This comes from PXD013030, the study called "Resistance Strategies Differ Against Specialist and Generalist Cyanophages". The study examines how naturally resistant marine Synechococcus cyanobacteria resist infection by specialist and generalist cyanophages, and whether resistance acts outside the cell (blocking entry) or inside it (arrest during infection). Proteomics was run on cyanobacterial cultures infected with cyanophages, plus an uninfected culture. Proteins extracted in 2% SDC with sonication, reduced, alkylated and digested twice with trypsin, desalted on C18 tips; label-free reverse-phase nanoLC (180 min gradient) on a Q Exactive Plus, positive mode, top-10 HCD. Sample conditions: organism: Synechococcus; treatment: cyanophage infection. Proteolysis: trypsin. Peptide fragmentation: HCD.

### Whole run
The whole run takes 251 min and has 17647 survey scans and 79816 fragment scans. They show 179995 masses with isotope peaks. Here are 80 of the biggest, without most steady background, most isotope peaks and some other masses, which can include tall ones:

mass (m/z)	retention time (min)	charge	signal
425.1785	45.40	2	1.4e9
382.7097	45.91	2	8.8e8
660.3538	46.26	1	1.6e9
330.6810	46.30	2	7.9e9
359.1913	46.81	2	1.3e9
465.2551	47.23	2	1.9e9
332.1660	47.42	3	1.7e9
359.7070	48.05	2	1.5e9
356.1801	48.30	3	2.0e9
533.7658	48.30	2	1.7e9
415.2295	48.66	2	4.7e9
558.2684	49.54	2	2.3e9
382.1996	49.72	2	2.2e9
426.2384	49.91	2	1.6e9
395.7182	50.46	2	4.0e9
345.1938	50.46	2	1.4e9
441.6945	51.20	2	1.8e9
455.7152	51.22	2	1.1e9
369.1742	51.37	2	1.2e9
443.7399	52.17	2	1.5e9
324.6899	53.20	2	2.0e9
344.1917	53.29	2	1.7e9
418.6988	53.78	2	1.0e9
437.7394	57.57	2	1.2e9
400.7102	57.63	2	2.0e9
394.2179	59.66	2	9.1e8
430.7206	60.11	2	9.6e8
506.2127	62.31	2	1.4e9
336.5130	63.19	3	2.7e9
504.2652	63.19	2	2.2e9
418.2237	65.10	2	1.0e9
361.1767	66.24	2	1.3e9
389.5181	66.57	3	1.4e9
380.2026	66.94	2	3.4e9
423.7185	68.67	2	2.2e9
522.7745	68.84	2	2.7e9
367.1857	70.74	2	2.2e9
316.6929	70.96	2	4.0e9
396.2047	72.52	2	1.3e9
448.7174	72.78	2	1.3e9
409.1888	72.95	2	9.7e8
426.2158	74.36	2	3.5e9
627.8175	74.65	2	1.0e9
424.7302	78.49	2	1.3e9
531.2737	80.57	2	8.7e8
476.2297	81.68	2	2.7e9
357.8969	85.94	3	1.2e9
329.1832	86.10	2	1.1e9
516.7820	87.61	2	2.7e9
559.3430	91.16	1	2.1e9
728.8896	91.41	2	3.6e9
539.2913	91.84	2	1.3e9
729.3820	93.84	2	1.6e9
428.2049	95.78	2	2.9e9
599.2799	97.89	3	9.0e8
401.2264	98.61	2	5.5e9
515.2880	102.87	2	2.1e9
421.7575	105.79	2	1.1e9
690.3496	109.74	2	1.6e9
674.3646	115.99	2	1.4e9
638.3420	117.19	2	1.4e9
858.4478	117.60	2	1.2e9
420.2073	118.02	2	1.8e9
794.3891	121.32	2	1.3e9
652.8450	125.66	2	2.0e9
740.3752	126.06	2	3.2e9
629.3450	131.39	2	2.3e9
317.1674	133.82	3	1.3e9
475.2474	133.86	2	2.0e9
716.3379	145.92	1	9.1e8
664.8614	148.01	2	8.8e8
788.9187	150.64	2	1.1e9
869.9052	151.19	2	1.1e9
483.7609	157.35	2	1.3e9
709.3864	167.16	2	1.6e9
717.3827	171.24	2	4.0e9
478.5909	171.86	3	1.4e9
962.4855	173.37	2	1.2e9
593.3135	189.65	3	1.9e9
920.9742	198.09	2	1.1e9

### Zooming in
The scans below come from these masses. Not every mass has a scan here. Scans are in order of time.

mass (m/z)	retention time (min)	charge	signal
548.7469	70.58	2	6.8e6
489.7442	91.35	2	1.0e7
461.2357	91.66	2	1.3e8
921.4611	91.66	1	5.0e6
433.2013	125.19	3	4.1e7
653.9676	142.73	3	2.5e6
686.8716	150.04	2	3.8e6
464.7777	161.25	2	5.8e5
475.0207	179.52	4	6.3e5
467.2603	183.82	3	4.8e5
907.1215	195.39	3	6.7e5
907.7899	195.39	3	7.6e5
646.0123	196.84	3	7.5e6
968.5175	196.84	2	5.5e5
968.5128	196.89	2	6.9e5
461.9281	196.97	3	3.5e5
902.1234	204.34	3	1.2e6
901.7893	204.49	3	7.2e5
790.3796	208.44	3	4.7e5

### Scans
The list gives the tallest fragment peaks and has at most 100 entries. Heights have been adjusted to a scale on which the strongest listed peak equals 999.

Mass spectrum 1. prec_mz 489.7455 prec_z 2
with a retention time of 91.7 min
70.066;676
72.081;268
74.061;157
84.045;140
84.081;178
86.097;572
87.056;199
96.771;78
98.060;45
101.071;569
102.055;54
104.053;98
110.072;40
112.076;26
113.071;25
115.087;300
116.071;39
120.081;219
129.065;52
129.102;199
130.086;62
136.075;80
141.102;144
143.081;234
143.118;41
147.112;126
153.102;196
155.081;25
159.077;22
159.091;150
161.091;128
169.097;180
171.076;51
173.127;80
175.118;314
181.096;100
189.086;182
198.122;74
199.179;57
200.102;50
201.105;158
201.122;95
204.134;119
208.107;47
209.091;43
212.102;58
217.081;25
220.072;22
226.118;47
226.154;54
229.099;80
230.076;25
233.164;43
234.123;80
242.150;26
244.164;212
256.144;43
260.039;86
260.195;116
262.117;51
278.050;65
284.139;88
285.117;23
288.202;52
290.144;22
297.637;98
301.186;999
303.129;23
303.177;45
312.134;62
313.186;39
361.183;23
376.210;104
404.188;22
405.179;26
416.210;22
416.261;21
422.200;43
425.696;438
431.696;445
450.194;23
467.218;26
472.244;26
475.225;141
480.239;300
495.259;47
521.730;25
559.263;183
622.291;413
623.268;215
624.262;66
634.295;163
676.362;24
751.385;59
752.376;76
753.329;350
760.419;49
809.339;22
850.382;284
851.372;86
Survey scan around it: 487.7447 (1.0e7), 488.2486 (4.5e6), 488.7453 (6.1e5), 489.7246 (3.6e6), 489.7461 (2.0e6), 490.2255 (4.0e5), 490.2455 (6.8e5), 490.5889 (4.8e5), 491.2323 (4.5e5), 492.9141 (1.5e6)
Matched peaks:
- y1 +K, 147.112
- y2 +P, 244.164
- y3 +D(+57.02), 416.210
- y5 +FI, 676.362
- b2 +TS, 189.086
- b3 +N, 303.129
- b4 +F, 450.194
- y1-H2O, 129.102
- y1-NH3, 130.086
- y2-H2O, 226.154
- y4-H2O 2+, 256.144
- b2-H2O, 171.076
- b3-H2O, 285.117
- a1, 74.061
- a2, 161.091
- a4, 422.200
- imm P, 70.066
- imm K-NH3, 84.081
- imm L/I, 86.097
- imm N, 87.056
- imm F, 120.081
Likeliest peptide: TSNFID(+57.02)PK
Confidence: 0.70
Also possible: TSNFLD(+57.02)PK (0.05)
These differ only by I and L, which have the same mass.

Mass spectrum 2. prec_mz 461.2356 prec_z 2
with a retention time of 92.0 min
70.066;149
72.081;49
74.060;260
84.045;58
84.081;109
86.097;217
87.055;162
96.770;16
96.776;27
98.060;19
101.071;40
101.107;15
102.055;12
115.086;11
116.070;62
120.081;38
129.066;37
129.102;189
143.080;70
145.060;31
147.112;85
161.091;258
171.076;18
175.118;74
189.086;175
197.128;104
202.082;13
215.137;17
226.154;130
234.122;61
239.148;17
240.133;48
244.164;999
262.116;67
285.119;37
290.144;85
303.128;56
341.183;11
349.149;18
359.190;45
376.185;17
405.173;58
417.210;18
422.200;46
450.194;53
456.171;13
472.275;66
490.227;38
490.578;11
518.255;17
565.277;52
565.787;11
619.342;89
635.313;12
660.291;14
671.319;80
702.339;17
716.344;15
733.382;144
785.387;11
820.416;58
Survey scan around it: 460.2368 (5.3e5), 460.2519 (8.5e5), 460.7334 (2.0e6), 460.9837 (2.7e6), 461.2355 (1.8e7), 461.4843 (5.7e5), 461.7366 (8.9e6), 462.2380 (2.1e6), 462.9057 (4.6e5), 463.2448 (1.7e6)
Matched peaks:
- y1 +K, 147.112
- y2 +P, 244.164
- y3 +D, 359.190
- y4 +I, 472.275
- y5 +F, 619.342
- y6 +N, 733.382
- y7 +S, 820.416
- b2 +TS, 189.086
- b3 +N, 303.128
- b4 +F, 450.194
- y1-H2O, 129.102
- y2-H2O, 226.154
- y3-H2O, 341.183
- b2-H2O, 171.076
- b3-H2O, 285.119
- b6-H2O, 660.291
- a1, 74.060
- a2, 161.091
- a4, 422.200
- int SN, 202.082
- int NF-CO, 234.122
- int NF, 262.116
- int SNF, 349.149
- int FID, 376.185
- int NFID, 490.227
- imm P, 70.066
- imm K-NH3, 84.081
- imm L/I, 86.097
- imm N, 87.055
- imm K, 101.107
- imm F, 120.081
Likeliest peptide: TSNFIDPK
Confidence: 0.98

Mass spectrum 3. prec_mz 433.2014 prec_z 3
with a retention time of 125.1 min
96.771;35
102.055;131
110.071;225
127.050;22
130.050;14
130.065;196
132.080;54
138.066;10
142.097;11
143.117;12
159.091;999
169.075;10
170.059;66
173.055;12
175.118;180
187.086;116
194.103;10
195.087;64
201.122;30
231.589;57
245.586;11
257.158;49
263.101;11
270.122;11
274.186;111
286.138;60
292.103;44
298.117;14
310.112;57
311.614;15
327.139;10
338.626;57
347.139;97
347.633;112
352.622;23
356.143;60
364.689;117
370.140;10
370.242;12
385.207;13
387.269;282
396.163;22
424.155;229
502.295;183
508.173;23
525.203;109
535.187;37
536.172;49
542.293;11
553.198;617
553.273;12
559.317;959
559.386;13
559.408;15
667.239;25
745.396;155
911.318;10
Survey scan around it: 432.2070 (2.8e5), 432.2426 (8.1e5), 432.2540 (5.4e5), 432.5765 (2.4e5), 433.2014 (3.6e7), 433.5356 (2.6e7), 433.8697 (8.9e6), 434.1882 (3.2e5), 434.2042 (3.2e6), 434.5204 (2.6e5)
Matched peaks:
- y1 +R, 175.118
- y3 +VL, 387.269
- y4 +D, 502.295
- y6 +GW, 745.396
- b4, 553.198
- y3-NH3, 370.242
- y6-NH3 2+, 364.689
- b4-H2O, 535.187
- b4-NH3, 536.172
- a4, 525.203
- imm W, 159.091
Likeliest peptide: RTEQGWDVLR with a calcium ion in place of two protons (+37.947 Da) (unlocalised)
Confidence: 0.25
Also possible: RTEQWGDVLR with a calcium ion in place of two protons (+37.947 Da) (unlocalised) (0.15)
Two adjacent residues could be the other way round.

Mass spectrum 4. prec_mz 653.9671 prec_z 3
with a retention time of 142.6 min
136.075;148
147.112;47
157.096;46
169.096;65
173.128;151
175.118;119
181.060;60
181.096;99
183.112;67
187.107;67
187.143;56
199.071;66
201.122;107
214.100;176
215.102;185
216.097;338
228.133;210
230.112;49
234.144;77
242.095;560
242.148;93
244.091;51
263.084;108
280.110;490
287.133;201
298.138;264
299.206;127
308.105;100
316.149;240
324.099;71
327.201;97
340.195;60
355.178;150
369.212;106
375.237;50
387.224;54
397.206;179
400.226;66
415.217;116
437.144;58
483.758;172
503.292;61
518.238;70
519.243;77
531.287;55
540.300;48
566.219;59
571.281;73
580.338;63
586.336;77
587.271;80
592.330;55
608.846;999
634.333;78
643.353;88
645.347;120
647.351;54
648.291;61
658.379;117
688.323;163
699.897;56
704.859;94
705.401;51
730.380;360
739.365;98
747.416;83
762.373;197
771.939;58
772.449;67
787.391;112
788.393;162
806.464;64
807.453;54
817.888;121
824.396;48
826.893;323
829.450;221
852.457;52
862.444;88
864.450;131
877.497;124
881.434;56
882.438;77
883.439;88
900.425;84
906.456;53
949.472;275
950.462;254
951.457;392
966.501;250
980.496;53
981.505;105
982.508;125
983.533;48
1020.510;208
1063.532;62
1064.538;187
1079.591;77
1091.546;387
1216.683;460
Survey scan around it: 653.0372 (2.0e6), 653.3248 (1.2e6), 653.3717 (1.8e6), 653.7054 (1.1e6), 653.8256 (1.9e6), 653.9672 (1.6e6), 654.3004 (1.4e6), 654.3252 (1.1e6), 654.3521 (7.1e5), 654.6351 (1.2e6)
Matched peaks:
- y1 +R, 175.118
- y4 +GPA, 400.226
- y7 +GSV, 643.353
- y8 +S, 730.380
- y9 +V, 829.450
- y10 +H, 966.501
- y10 2+, 483.758
- y11 +I, 1079.591
- y11 2+, 540.300
- y13 2+ +DV, 647.351
- y14 2+ +D, 704.859
- y15 2+ +D, 762.373
- y16 2+ +E, 826.893
- y17 2+ +F, 900.425
- b2 +C(+57.02)F, 308.105
- b3 +E, 437.144
- b9 2+, 566.219
- y10-NH3, 949.472
- y16-H2O 2+, 817.888
- a2, 280.110
- p-NH3 3+, 648.291
Likeliest peptide: C(+57.02)FEDDDVIHVSGSVGPAR
Confidence: 0.99

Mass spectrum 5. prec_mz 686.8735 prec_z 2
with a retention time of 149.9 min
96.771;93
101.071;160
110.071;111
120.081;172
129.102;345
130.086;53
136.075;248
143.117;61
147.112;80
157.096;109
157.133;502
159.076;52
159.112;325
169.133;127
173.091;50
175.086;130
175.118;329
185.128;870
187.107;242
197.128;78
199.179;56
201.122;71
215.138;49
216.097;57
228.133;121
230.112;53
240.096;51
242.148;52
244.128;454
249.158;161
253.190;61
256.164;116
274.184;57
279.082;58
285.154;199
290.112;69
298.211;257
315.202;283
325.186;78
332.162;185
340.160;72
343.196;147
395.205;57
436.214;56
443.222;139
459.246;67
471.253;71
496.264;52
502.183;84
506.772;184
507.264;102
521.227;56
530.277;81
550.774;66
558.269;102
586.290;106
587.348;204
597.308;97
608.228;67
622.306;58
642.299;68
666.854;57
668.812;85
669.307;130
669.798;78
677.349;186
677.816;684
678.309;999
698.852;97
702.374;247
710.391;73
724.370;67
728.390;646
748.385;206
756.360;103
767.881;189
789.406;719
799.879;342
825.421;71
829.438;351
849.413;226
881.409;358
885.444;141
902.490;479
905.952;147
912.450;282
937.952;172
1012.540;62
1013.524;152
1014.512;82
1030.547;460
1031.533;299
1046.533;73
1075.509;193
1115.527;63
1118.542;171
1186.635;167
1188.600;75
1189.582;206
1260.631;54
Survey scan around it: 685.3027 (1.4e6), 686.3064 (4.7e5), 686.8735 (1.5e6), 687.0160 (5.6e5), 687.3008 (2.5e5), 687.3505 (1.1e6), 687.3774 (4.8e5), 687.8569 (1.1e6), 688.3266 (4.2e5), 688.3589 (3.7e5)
Matched peaks:
- y1 +R, 175.118
- y5, 587.348
- y6 +N(+0.98), 702.374
- y7 +S, 789.406
- y7 2+, 395.205
- y8 +L, 902.490
- y9 +Q, 1030.547
- y11 +GV, 1186.635
- b2 +SV, 187.107
- b3 +G, 244.128
- b4 +V, 343.196
- b5 +Q, 471.253
- y9-H2O, 1012.540
- y9-NH3, 1013.524
- y9-H2O 2+, 506.772
- y9-NH3 2+, 507.264
- b4-H2O, 325.186
- a2, 159.112
- a4, 315.202
- int VGV, 256.164
- int GVQ, 285.154
- imm Q, 101.071
Likeliest peptide: SVGVQLSN(+0.98)GELIR
Confidence: 0.99

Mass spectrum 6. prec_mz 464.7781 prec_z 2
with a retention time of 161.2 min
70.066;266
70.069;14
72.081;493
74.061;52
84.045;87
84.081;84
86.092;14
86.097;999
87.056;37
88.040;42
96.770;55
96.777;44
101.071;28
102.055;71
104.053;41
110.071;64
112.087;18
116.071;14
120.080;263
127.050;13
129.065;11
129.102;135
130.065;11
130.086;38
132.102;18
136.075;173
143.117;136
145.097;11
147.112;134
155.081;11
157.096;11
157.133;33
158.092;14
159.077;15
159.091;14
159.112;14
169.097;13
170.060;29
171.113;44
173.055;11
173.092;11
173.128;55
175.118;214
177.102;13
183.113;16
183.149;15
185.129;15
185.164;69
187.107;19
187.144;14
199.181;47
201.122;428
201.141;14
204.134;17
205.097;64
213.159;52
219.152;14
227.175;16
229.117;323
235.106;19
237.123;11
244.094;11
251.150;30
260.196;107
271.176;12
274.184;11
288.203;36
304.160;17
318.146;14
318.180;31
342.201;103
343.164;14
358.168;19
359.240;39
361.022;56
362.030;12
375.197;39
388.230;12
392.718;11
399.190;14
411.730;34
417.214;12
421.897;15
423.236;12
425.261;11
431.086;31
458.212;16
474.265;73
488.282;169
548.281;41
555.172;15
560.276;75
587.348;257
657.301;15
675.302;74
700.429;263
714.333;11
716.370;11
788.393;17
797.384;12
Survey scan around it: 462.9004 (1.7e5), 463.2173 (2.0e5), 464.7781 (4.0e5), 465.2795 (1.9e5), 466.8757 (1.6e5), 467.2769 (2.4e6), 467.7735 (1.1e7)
Matched peaks:
- y1 +R, 175.118
- y2 +L, 288.203
- y3 +A, 359.240
- y4 +N(+0.98), 474.265
- y5 +L, 587.348
- y6 +L, 700.429
- b2 +LD, 229.117
- b3 +L, 342.201
- y1-NH3, 158.092
- y2-NH3, 271.176
- a2, 201.122
- int AL-CO, 157.133
- int AL, 185.129
- int LL-CO, 199.181
- int LL, 227.175
- imm L/I, 86.097
- imm D, 88.040
- imm R-NH3, 112.087
Likeliest peptide: LDLLN(+0.98)ALR
Confidence: 0.99

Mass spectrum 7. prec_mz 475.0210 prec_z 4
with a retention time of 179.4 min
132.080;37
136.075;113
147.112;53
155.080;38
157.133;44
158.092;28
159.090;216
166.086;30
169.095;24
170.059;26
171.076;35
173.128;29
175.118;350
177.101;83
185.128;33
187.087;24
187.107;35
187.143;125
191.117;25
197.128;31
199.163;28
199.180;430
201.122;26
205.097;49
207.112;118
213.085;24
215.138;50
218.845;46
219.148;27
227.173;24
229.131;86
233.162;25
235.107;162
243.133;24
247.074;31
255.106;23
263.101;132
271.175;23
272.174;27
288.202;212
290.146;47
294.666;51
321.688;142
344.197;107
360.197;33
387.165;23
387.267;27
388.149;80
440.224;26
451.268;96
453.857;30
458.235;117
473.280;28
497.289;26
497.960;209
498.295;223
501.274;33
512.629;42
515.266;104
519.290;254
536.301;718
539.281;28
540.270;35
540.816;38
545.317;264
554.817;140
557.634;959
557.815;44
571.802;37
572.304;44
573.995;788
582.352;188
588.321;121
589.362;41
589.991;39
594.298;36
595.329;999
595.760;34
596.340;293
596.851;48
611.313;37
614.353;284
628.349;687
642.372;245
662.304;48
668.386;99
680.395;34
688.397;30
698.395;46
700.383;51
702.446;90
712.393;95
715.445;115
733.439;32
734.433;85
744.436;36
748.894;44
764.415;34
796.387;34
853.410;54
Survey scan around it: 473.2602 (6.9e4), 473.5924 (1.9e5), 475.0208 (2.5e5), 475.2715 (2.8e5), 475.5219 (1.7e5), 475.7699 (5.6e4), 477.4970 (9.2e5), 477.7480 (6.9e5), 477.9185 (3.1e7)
Matched peaks:
- y1 +R, 175.118
- y2 +L, 288.202
- y4 +AW, 545.317
- y5 +P, 642.372
- y5 2+, 321.688
- y11 2+, 700.383
- y12 3+ +R, 519.290
- y13 3+ +D, 557.634
- y14 3+ +I, 595.329
- b2 +LI, 227.173
- b9 2+, 554.817
- b10 2+ +F, 628.349
- b12 2+ +PA, 712.393
- y1-NH3, 158.092
- y2-NH3, 271.175
- y3-NH3 2+, 229.131
- y11-CH4SO 2+, 668.386
- a2, 199.180
- int PA, 169.095
- imm W, 159.090
Likeliest peptide: LIDRPM(+15.99)RPLFPAWLR
Confidence: 0.99

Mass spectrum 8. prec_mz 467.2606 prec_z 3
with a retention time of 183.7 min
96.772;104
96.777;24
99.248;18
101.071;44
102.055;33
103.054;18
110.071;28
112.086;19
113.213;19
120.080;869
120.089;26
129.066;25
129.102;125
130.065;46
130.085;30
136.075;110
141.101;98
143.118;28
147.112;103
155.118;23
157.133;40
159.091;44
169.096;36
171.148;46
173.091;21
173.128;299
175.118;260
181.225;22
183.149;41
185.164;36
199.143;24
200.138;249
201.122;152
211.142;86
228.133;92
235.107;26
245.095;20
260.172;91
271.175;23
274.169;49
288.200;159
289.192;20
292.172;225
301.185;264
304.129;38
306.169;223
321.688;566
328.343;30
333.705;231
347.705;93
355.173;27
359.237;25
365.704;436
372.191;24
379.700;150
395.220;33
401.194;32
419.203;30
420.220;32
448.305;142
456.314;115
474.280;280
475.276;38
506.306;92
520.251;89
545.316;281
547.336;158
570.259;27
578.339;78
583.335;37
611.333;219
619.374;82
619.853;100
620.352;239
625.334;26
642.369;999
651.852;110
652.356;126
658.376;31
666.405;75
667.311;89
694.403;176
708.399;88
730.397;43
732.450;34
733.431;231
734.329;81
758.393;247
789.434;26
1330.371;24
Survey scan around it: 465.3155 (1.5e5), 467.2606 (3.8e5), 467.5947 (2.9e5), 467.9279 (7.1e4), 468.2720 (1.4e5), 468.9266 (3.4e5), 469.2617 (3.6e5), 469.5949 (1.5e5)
Against scan 7, this peptide measures about 497.29 Da lighter. The peaks in common include that scan's y1, y2, y4, y5 and y5 2+. Shifted by that mass, divided by the ion's charge: scan 7's b9 2+ to 306.169 (b5 2+ here), b10 2+ to 379.700 (b6 2+ here).
Matched peaks:
- y1 +R, 175.118
- y2 +L, 288.200
- y3 +W, 474.280
- y4 +A, 545.316
- y5 +P, 642.369
- y5 2+, 321.688
- y6 +F, 789.434
- y6 2+, 395.220
- y9 2+ +RPL, 578.339
- y10 2+ +M(+15.99), 651.852
- b2 +PM(+15.99), 245.095
- b3 +R, 401.194
- b5 +PL, 611.333
- b5 2+, 306.169
- b6 +F, 758.393
- b6 2+, 379.700
- y2-NH3, 271.175
- y5-NH3, 625.334
- y10-CH4SO 2+, 619.853
- b6-CH4SO, 694.403
- a5, 583.335
- a6, 730.397
- int PA-CO, 141.101
- int PA, 169.096
- int PL-CO, 183.149
- int PL, 211.142
- int PAW, 355.173
- imm R-NH3, 112.086
- imm F, 120.080
- imm W, 159.091
- y10 2+ isotope, 652.356
Likeliest peptide: PM(+15.99)RPLFPAWLR
Confidence: 0.98

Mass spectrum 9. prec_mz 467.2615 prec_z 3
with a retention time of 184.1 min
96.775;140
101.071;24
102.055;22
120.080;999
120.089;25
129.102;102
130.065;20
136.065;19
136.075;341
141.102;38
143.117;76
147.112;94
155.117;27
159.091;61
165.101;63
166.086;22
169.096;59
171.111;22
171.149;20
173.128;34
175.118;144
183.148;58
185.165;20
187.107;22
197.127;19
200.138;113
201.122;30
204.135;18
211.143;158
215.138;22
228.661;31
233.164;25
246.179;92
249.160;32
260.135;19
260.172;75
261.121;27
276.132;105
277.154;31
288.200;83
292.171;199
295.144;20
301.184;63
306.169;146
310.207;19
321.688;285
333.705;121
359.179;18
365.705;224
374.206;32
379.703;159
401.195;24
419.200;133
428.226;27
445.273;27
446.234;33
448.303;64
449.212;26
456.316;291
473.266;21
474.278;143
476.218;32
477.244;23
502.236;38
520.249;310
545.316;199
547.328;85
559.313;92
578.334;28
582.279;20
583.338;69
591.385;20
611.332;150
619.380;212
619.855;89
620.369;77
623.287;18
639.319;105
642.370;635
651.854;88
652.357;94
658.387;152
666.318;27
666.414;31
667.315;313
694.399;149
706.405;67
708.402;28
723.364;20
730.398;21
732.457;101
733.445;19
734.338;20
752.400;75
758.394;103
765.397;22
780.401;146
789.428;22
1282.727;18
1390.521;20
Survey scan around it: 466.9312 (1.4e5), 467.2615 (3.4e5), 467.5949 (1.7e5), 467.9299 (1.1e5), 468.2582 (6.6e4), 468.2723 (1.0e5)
The same precursor as scan 8 and at about the same time. Recurring here: scan 8's y2, y3, y4, y5, y5 2+, y6, y9 2+ and y10 2+.
Matched peaks:
- y1 +R, 175.118
- y2 +L, 288.200
- y3 +W, 474.278
- y4 +A, 545.316
- y5 +P, 642.370
- y5 2+, 321.688
- y6 +F, 789.428
- y9 2+ +RPL, 578.334
- y10 2+ +M(+15.99), 651.854
- b3 +PM(+15.99)R, 401.195
- b5 +PL, 611.332
- b5 2+, 306.169
- b6 +F, 758.394
- b6 2+, 379.703
- b7 2+ +P, 428.226
- y10-CH4SO 2+, 619.855
- b5-CH4SO, 547.328
- b6-CH4SO, 694.399
- a5, 583.338
- a6, 730.398
- imm F, 120.080
- imm W, 159.091
- y10 2+ isotope, 652.357
Likeliest peptide: PM(+15.99)RPLFPAWLR
Confidence: 0.99

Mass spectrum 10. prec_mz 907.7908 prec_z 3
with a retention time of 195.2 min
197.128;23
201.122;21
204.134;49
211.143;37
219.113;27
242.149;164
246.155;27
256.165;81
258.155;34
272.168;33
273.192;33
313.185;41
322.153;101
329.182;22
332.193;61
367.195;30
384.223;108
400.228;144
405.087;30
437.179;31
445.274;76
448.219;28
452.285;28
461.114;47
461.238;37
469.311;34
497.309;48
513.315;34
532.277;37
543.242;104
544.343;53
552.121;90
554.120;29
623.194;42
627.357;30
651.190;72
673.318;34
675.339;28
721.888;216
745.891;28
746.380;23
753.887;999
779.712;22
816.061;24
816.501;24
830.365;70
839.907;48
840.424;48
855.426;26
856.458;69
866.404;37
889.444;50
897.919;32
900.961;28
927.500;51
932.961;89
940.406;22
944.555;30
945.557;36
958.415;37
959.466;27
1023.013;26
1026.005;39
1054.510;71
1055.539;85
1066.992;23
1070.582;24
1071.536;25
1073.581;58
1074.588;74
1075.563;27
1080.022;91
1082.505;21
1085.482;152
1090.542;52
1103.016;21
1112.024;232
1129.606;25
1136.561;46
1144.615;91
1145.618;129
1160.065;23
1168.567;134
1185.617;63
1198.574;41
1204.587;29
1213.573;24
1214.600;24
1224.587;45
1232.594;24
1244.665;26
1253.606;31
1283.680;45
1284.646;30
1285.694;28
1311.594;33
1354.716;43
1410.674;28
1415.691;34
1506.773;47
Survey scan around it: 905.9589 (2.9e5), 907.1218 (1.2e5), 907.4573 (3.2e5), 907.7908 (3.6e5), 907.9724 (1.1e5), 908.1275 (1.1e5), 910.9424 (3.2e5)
Matched peaks:
- y2 +M(+15.99)R, 322.153
- y3 +D, 437.179
- y11, 1253.606
- y13 +PR, 1506.773
- y13 2+, 753.887
- y15 2+ +GD, 839.907
- y16 2+ +V, 889.444
- y17 2+ +S, 932.961
- y18 2+ +W, 1026.005
- y19 2+ +G, 1054.510
- y20 2+ +N(+0.98), 1112.024
- y21 2+ +L, 1168.567
- y22 2+ +Q, 1232.594
- b3 +AAL, 256.165
- b4 +Q, 384.223
- b5 +L, 497.309
- b8 +N(+0.98)GW, 855.426
- b12, 1213.573
- y2-CH4SO, 258.155
- y13-CH4SO 2+, 721.888
- y17-CH4SO 2+, 900.961
- y20-CH4SO 2+, 1080.022
- y20-H2O 2+, 1103.016
- y21-CH4SO 2+, 1136.561
- b4-NH3, 367.195
- b21-H2O 2+, 1075.563
- a5, 469.311
- int ALQ, 313.185
Likeliest peptide: AALQLN(+0.98)GWSVGDPRPPLSPLPDDM(+15.99)R via the M+2 peak
Confidence: 0.90

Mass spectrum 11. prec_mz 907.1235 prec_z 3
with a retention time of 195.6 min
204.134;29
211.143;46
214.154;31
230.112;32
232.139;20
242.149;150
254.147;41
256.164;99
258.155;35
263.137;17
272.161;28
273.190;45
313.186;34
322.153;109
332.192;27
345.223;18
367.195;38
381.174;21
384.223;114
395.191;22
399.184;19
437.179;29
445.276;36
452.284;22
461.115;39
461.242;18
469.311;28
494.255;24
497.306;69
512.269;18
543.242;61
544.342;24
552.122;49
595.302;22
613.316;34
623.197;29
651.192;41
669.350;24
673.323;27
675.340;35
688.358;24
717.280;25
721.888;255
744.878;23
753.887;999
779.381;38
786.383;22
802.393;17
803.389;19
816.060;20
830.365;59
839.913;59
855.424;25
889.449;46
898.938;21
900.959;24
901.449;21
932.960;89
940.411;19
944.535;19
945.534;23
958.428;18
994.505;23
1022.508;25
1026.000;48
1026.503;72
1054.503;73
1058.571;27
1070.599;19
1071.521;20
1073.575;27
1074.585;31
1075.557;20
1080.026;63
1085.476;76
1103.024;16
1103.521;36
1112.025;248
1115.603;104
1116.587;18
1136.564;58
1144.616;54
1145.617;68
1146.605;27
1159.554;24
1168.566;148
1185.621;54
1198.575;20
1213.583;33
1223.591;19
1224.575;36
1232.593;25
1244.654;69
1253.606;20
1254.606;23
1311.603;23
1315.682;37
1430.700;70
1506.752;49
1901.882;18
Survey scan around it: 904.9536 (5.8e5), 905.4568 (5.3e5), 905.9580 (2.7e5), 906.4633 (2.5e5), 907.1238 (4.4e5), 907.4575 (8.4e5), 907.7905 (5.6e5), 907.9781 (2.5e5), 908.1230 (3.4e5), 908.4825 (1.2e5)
Matched peaks:
- y2 +M(+15.99)R, 322.153
- y3 +D, 437.179
- y11, 1253.606
- y13 2+ +PR, 753.887
- y15 2+ +GD, 839.913
- y16 2+ +V, 889.449
- y17 2+ +S, 932.960
- y18 2+ +W, 1026.000
- y19 2+ +G, 1054.503
- y20 2+ +N(+0.98), 1112.025
- y21 2+ +L, 1168.566
- y22 2+ +Q, 1232.593
- b3 +AAL, 256.164
- b4 +Q, 384.223
- b5 +L, 497.306
- b7 +N(+0.98)G, 669.350
- b8 +W, 855.424
- b12, 1213.583
- y2-CH4SO, 258.155
- y13-CH4SO 2+, 721.888
- y13-H2O 2+, 744.878
- y14-H2O 2+, 802.393
- y17-CH4SO 2+, 900.959
- y19-CH4SO 2+, 1022.508
- y20-CH4SO 2+, 1080.026
- y20-H2O 2+, 1103.024
- y21-CH4SO 2+, 1136.564
- y21-H2O 2+, 1159.554
- y22-H2O 2+, 1223.591
- b4-NH3, 367.195
- b6-NH3, 595.302
- a5, 469.311
- p-NH3 3+, 901.449
- int PL, 211.143
- int LQ-CO, 214.154
- int LQ, 242.149
- int ALQ, 313.186
- y18 2+ isotope, 1026.503
- y20-H2O 2+ isotope, 1103.521
- y11 isotope, 1254.606
Likeliest peptide: AALQLN(+0.98)GWSVGDPRPPLSPLPDDM(+15.99)R
Confidence: 0.99

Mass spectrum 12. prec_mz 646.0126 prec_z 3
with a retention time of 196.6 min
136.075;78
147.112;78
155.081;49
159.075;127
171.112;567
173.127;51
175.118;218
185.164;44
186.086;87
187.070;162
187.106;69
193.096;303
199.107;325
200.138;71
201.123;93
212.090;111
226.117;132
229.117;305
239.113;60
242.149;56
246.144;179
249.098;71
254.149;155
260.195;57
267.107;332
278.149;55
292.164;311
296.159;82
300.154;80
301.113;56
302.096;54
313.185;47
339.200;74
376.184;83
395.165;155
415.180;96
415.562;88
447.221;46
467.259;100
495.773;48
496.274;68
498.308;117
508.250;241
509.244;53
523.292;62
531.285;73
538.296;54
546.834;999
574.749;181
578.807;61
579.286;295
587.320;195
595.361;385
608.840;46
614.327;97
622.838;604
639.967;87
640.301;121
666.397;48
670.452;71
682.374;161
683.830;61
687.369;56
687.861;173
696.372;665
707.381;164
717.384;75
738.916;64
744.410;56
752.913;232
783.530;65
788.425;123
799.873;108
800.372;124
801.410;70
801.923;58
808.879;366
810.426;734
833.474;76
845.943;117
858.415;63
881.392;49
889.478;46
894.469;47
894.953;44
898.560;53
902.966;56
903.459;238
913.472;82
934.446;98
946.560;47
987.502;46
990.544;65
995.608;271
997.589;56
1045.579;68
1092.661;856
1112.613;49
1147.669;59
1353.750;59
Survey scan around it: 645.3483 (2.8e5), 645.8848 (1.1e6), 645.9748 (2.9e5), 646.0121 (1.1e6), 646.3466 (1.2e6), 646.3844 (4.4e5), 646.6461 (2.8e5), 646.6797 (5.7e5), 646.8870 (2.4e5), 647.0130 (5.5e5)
Matched peaks:
- y2 +NL, 246.144
- b2 +HE, 267.107
- b4 +GA, 395.165
- b5 +I, 508.250
- b6 +A, 579.286
- b7 +K, 707.381
- b10 +PQL, 1045.579
- b10 2+, 523.292
- b11 2+ +Q, 587.320
- b12 2+ +A, 622.838
- b13 2+ +F, 696.372
- b14 2+ +L, 752.913
- b15 2+ +D, 810.426
- b16 2+ +A, 845.943
- b17 2+ +N, 902.966
- y2-NH3, 229.117
- y3-NH3, 300.154
- y4-NH3, 415.180
- y9-NH3, 987.502
- b2-H2O, 249.098
- b11-NH3 2+, 578.807
- b12-NH3 2+, 614.327
- b13-H2O 2+, 687.369
- b13-NH3 2+, 687.861
- a2, 239.113
- int GAI, 242.149
- int DAN, 301.113
- int LQA, 313.185
- int PQL, 339.200
- int FLD, 376.184
- int AFLD, 447.221
- int PQLQ, 467.259
- int PQLQA, 538.296
Likeliest peptide: HEGAIAKPQLQAFLDANL
Confidence: 0.99
Likely also present: TPPPDLPSLLLK (2+), giving y1 147.112, b2 199.107, y2 260.195, b3 296.159, y7 783.530, y8 898.560, y9 995.608, y10 1092.661

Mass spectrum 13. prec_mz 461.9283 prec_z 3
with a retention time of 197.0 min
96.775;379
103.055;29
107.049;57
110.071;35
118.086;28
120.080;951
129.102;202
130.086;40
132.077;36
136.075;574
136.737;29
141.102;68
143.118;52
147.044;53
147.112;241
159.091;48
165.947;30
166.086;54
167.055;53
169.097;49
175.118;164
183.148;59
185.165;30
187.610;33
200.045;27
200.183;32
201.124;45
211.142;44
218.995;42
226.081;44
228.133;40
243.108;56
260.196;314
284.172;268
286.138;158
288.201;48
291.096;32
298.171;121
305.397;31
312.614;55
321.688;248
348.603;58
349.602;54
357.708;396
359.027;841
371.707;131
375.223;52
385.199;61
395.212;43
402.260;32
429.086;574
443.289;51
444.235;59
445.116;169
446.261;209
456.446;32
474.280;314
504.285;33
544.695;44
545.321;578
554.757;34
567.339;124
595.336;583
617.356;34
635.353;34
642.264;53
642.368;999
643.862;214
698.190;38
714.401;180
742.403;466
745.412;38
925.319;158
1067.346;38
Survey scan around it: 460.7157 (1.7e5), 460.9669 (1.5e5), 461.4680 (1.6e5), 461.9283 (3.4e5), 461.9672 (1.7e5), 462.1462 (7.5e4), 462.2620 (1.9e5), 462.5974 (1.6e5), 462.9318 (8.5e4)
Relative to scan 8, the neutral mass is about 16.00 Da lighter. The peaks in common include scan 8's y1, y2, y3, y4, y5 and y5 2+. Shifted by that mass, divided by the ion's charge: that scan's b3 to 385.199, b5 to 595.336, b5 2+ to 298.171, b6 to 742.403, b6 2+ to 371.707.
Matched peaks:
- y1 +R, 175.118
- y2 +L, 288.201
- y3 +W, 474.280
- y4 +A, 545.321
- y5 +P, 642.368
- y5 2+, 321.688
- y10 2+, 643.862
- b3 +PMR, 385.199
- b5 +PL, 595.336
- b5 2+, 298.171
- b6 +F, 742.403
- b6 2+, 371.707
- y10-NH3 2+, 635.353
- a5, 567.339
- int PA-CO, 141.102
- int PA, 169.097
- int PL-CO, 183.148
- int PL, 211.142
- imm F, 120.080
- imm W, 159.091
Likeliest peptide: PMRPLFPAWLR
Confidence: 0.99

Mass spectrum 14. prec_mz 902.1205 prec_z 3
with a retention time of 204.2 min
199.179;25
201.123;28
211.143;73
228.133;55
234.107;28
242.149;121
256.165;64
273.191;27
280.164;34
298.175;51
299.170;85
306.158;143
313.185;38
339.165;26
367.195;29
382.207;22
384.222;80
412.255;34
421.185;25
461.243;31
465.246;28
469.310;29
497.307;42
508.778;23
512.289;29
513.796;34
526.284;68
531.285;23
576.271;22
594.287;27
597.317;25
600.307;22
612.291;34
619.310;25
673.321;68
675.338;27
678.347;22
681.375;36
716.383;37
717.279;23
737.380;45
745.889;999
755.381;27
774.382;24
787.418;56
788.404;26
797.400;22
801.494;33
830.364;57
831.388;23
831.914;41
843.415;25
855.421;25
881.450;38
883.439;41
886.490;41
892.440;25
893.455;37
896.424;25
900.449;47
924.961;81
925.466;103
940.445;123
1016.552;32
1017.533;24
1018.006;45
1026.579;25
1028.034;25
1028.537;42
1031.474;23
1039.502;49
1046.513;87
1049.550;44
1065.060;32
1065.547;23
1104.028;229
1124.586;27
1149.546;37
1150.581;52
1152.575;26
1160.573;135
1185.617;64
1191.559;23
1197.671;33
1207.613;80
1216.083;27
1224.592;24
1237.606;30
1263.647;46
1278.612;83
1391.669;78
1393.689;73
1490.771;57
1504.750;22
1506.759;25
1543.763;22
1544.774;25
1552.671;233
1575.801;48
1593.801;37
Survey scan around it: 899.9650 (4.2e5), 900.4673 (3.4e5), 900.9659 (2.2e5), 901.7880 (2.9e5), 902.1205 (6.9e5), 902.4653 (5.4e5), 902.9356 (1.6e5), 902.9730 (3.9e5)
Matched peaks:
- y2 +MR, 306.158
- y3 +D, 421.185
- y11 2+, 619.310
- y13 +PR, 1490.771
- y13 2+, 745.889
- y15 2+ +GD, 831.914
- y16 2+ +V, 881.450
- y17 2+ +S, 924.961
- y18 2+ +W, 1018.006
- y19 2+ +G, 1046.513
- y20 2+ +N(+0.98), 1104.028
- y21 2+ +L, 1160.573
- y22 2+ +Q, 1224.592
- b3 +AAL, 256.165
- b4 +Q, 384.222
- b5 +L, 497.307
- y13-NH3 2+, 737.380
- y22-NH3 2+, 1216.083
- b4-NH3, 367.195
- a5, 469.310
- int LS, 201.123
- int PL, 211.143
- int LQ, 242.149
- int PLS-H2O, 280.164
- int PLS, 298.175
- int ALQ, 313.185
- y17 2+ isotope, 925.466
Likeliest peptide: AALQLN(+0.98)GWSVGDPRPPLSPLPDDMR via the M+1 peak
Confidence: 0.90

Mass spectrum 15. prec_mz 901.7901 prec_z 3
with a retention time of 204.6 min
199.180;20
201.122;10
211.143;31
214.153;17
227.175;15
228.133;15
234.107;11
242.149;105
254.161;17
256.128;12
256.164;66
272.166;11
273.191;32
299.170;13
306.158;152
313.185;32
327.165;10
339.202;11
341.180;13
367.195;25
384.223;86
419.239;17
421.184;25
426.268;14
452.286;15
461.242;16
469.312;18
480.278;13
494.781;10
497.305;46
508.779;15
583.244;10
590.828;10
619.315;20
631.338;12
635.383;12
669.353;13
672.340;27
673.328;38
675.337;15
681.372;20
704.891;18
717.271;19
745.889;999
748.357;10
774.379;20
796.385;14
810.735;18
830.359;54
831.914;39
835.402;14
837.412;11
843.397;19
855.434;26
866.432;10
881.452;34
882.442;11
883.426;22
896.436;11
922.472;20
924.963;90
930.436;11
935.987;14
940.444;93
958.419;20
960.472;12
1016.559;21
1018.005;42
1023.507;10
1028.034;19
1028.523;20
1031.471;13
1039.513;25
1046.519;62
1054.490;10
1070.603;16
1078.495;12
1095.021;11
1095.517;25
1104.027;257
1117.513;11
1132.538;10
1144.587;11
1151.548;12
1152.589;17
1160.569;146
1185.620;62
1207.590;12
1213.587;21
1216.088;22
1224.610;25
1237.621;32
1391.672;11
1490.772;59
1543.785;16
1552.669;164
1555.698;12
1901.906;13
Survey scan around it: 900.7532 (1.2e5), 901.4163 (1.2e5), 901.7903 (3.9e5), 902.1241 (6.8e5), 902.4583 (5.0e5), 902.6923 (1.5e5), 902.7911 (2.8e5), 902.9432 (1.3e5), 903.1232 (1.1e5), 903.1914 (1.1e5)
Relative to scan 11, the neutral mass is about 16.00 Da lighter. Shared peaks include scan 11's b3, b4, b5, b7, b8 and b12. Shifted by that mass, divided by the ion's charge: that scan's y2 to 306.158, y3 to 421.184, y11 to 1237.621, y13 2+ to 745.889, y15 2+ to 831.914.
Matched peaks:
- y2 +MR, 306.158
- y3 +D, 421.184
- y7, 843.397
- y8 +S, 930.436
- y11 +PPL, 1237.621
- y11 2+, 619.315
- y13 +PR, 1490.772
- y13 2+, 745.889
- y15 2+ +GD, 831.914
- y16 2+ +V, 881.452
- y17 2+ +S, 924.963
- y18 2+ +W, 1018.005
- y19 2+ +G, 1046.519
- y20 2+ +N(+0.98), 1104.027
- y21 2+ +L, 1160.569
- y22 2+ +Q, 1224.610
- b3 +AAL, 256.164
- b4 +Q, 384.223
- b5 +L, 497.305
- b7 +N(+0.98)G, 669.353
- b8 +W, 855.434
- b12, 1213.587
- y20-H2O 2+, 1095.021
- y20-NH3 2+, 1095.517
- y22-NH3 2+, 1216.088
- b4-NH3, 367.195
- b5-NH3, 480.278
- b18-NH3 2+, 922.472
- a5, 469.312
- int LS, 201.122
- int PL, 211.143
- int LQ-CO, 214.153
- int LQ, 242.149
- int PR, 254.161
- int ALQ, 313.185
- int ALQL, 426.268
Likeliest peptide: AALQLN(+0.98)GWSVGDPRPPLSPLPDDMR
Confidence: 0.99

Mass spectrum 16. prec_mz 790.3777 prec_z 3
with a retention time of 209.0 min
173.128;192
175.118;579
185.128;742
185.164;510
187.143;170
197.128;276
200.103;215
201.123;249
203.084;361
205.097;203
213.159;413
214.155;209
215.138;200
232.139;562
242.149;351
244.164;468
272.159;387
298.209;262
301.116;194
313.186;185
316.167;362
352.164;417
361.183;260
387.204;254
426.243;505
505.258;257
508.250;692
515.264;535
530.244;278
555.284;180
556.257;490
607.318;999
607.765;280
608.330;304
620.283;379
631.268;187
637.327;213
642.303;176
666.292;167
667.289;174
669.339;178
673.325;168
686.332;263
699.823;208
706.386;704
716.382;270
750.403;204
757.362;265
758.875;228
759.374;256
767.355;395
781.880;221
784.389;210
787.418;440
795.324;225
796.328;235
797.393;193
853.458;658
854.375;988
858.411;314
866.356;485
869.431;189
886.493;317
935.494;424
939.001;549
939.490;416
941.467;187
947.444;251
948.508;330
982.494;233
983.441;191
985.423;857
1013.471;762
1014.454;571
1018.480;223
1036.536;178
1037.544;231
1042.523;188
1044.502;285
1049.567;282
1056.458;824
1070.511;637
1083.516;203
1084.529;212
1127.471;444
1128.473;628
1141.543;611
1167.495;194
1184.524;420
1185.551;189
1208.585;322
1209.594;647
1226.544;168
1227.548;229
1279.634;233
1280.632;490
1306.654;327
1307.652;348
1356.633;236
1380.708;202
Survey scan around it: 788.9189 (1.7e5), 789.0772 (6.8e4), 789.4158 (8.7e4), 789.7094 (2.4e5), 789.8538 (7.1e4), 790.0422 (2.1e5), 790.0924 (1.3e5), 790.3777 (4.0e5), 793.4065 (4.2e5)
Matched peaks:
- y1 +R, 175.118
- y2 +G, 232.139
- y4 +PP, 426.243
- y5 +E, 555.284
- y6 +M, 686.332
- y7 +A, 757.362
- y8 +T, 858.411
- y10 +AI, 1042.523
- b7, 854.375
- b10 2+ +TQM, 607.765
- b12 2+ +LA, 699.823
Likeliest peptide: DM(+15.99)VQNHLTQMLAITAMEPPGR
Confidence: 0.30
Also possible: DMVQNHLTQM(+15.99)LAITAMEPPGR (0.05)
The peaks do not settle the modification site.

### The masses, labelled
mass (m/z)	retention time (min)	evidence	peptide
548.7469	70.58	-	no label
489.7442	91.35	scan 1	TSNFID(+57.02)PK (uncertain)
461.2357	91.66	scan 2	TSNFIDPK
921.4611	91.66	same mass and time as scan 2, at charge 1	TSNFIDPK
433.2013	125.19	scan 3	RTEQGWDVLR and a calcium ion in place of two protons (+37.947 Da), position not fixed by the fragments (only a guess)
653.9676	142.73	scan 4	C(+57.02)FEDDDVIHVSGSVGPAR
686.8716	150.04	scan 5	SVGVQLSN(+0.98)GELIR
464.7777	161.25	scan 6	LDLLN(+0.98)ALR
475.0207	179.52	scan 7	LIDRPM(+15.99)RPLFPAWLR
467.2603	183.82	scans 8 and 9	PM(+15.99)RPLFPAWLR
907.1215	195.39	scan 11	AALQLN(+0.98)GWSVGDPRPPLSPLPDDM(+15.99)R
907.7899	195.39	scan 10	AALQLN(+0.98)GWSVGDPRPPLSPLPDDM(+15.99)R via the M+2 peak
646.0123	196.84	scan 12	HEGAIAKPQLQAFLDANL
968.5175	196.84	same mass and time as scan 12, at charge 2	HEGAIAKPQLQAFLDANL
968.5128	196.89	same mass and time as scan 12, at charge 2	HEGAIAKPQLQAFLDANL
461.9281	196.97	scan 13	PMRPLFPAWLR
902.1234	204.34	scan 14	AALQLN(+0.98)GWSVGDPRPPLSPLPDDMR via the M+1 peak
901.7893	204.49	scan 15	AALQLN(+0.98)GWSVGDPRPPLSPLPDDMR
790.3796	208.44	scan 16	DM(+15.99)VQNHLTQMLAITAMEPPGR (only a guess)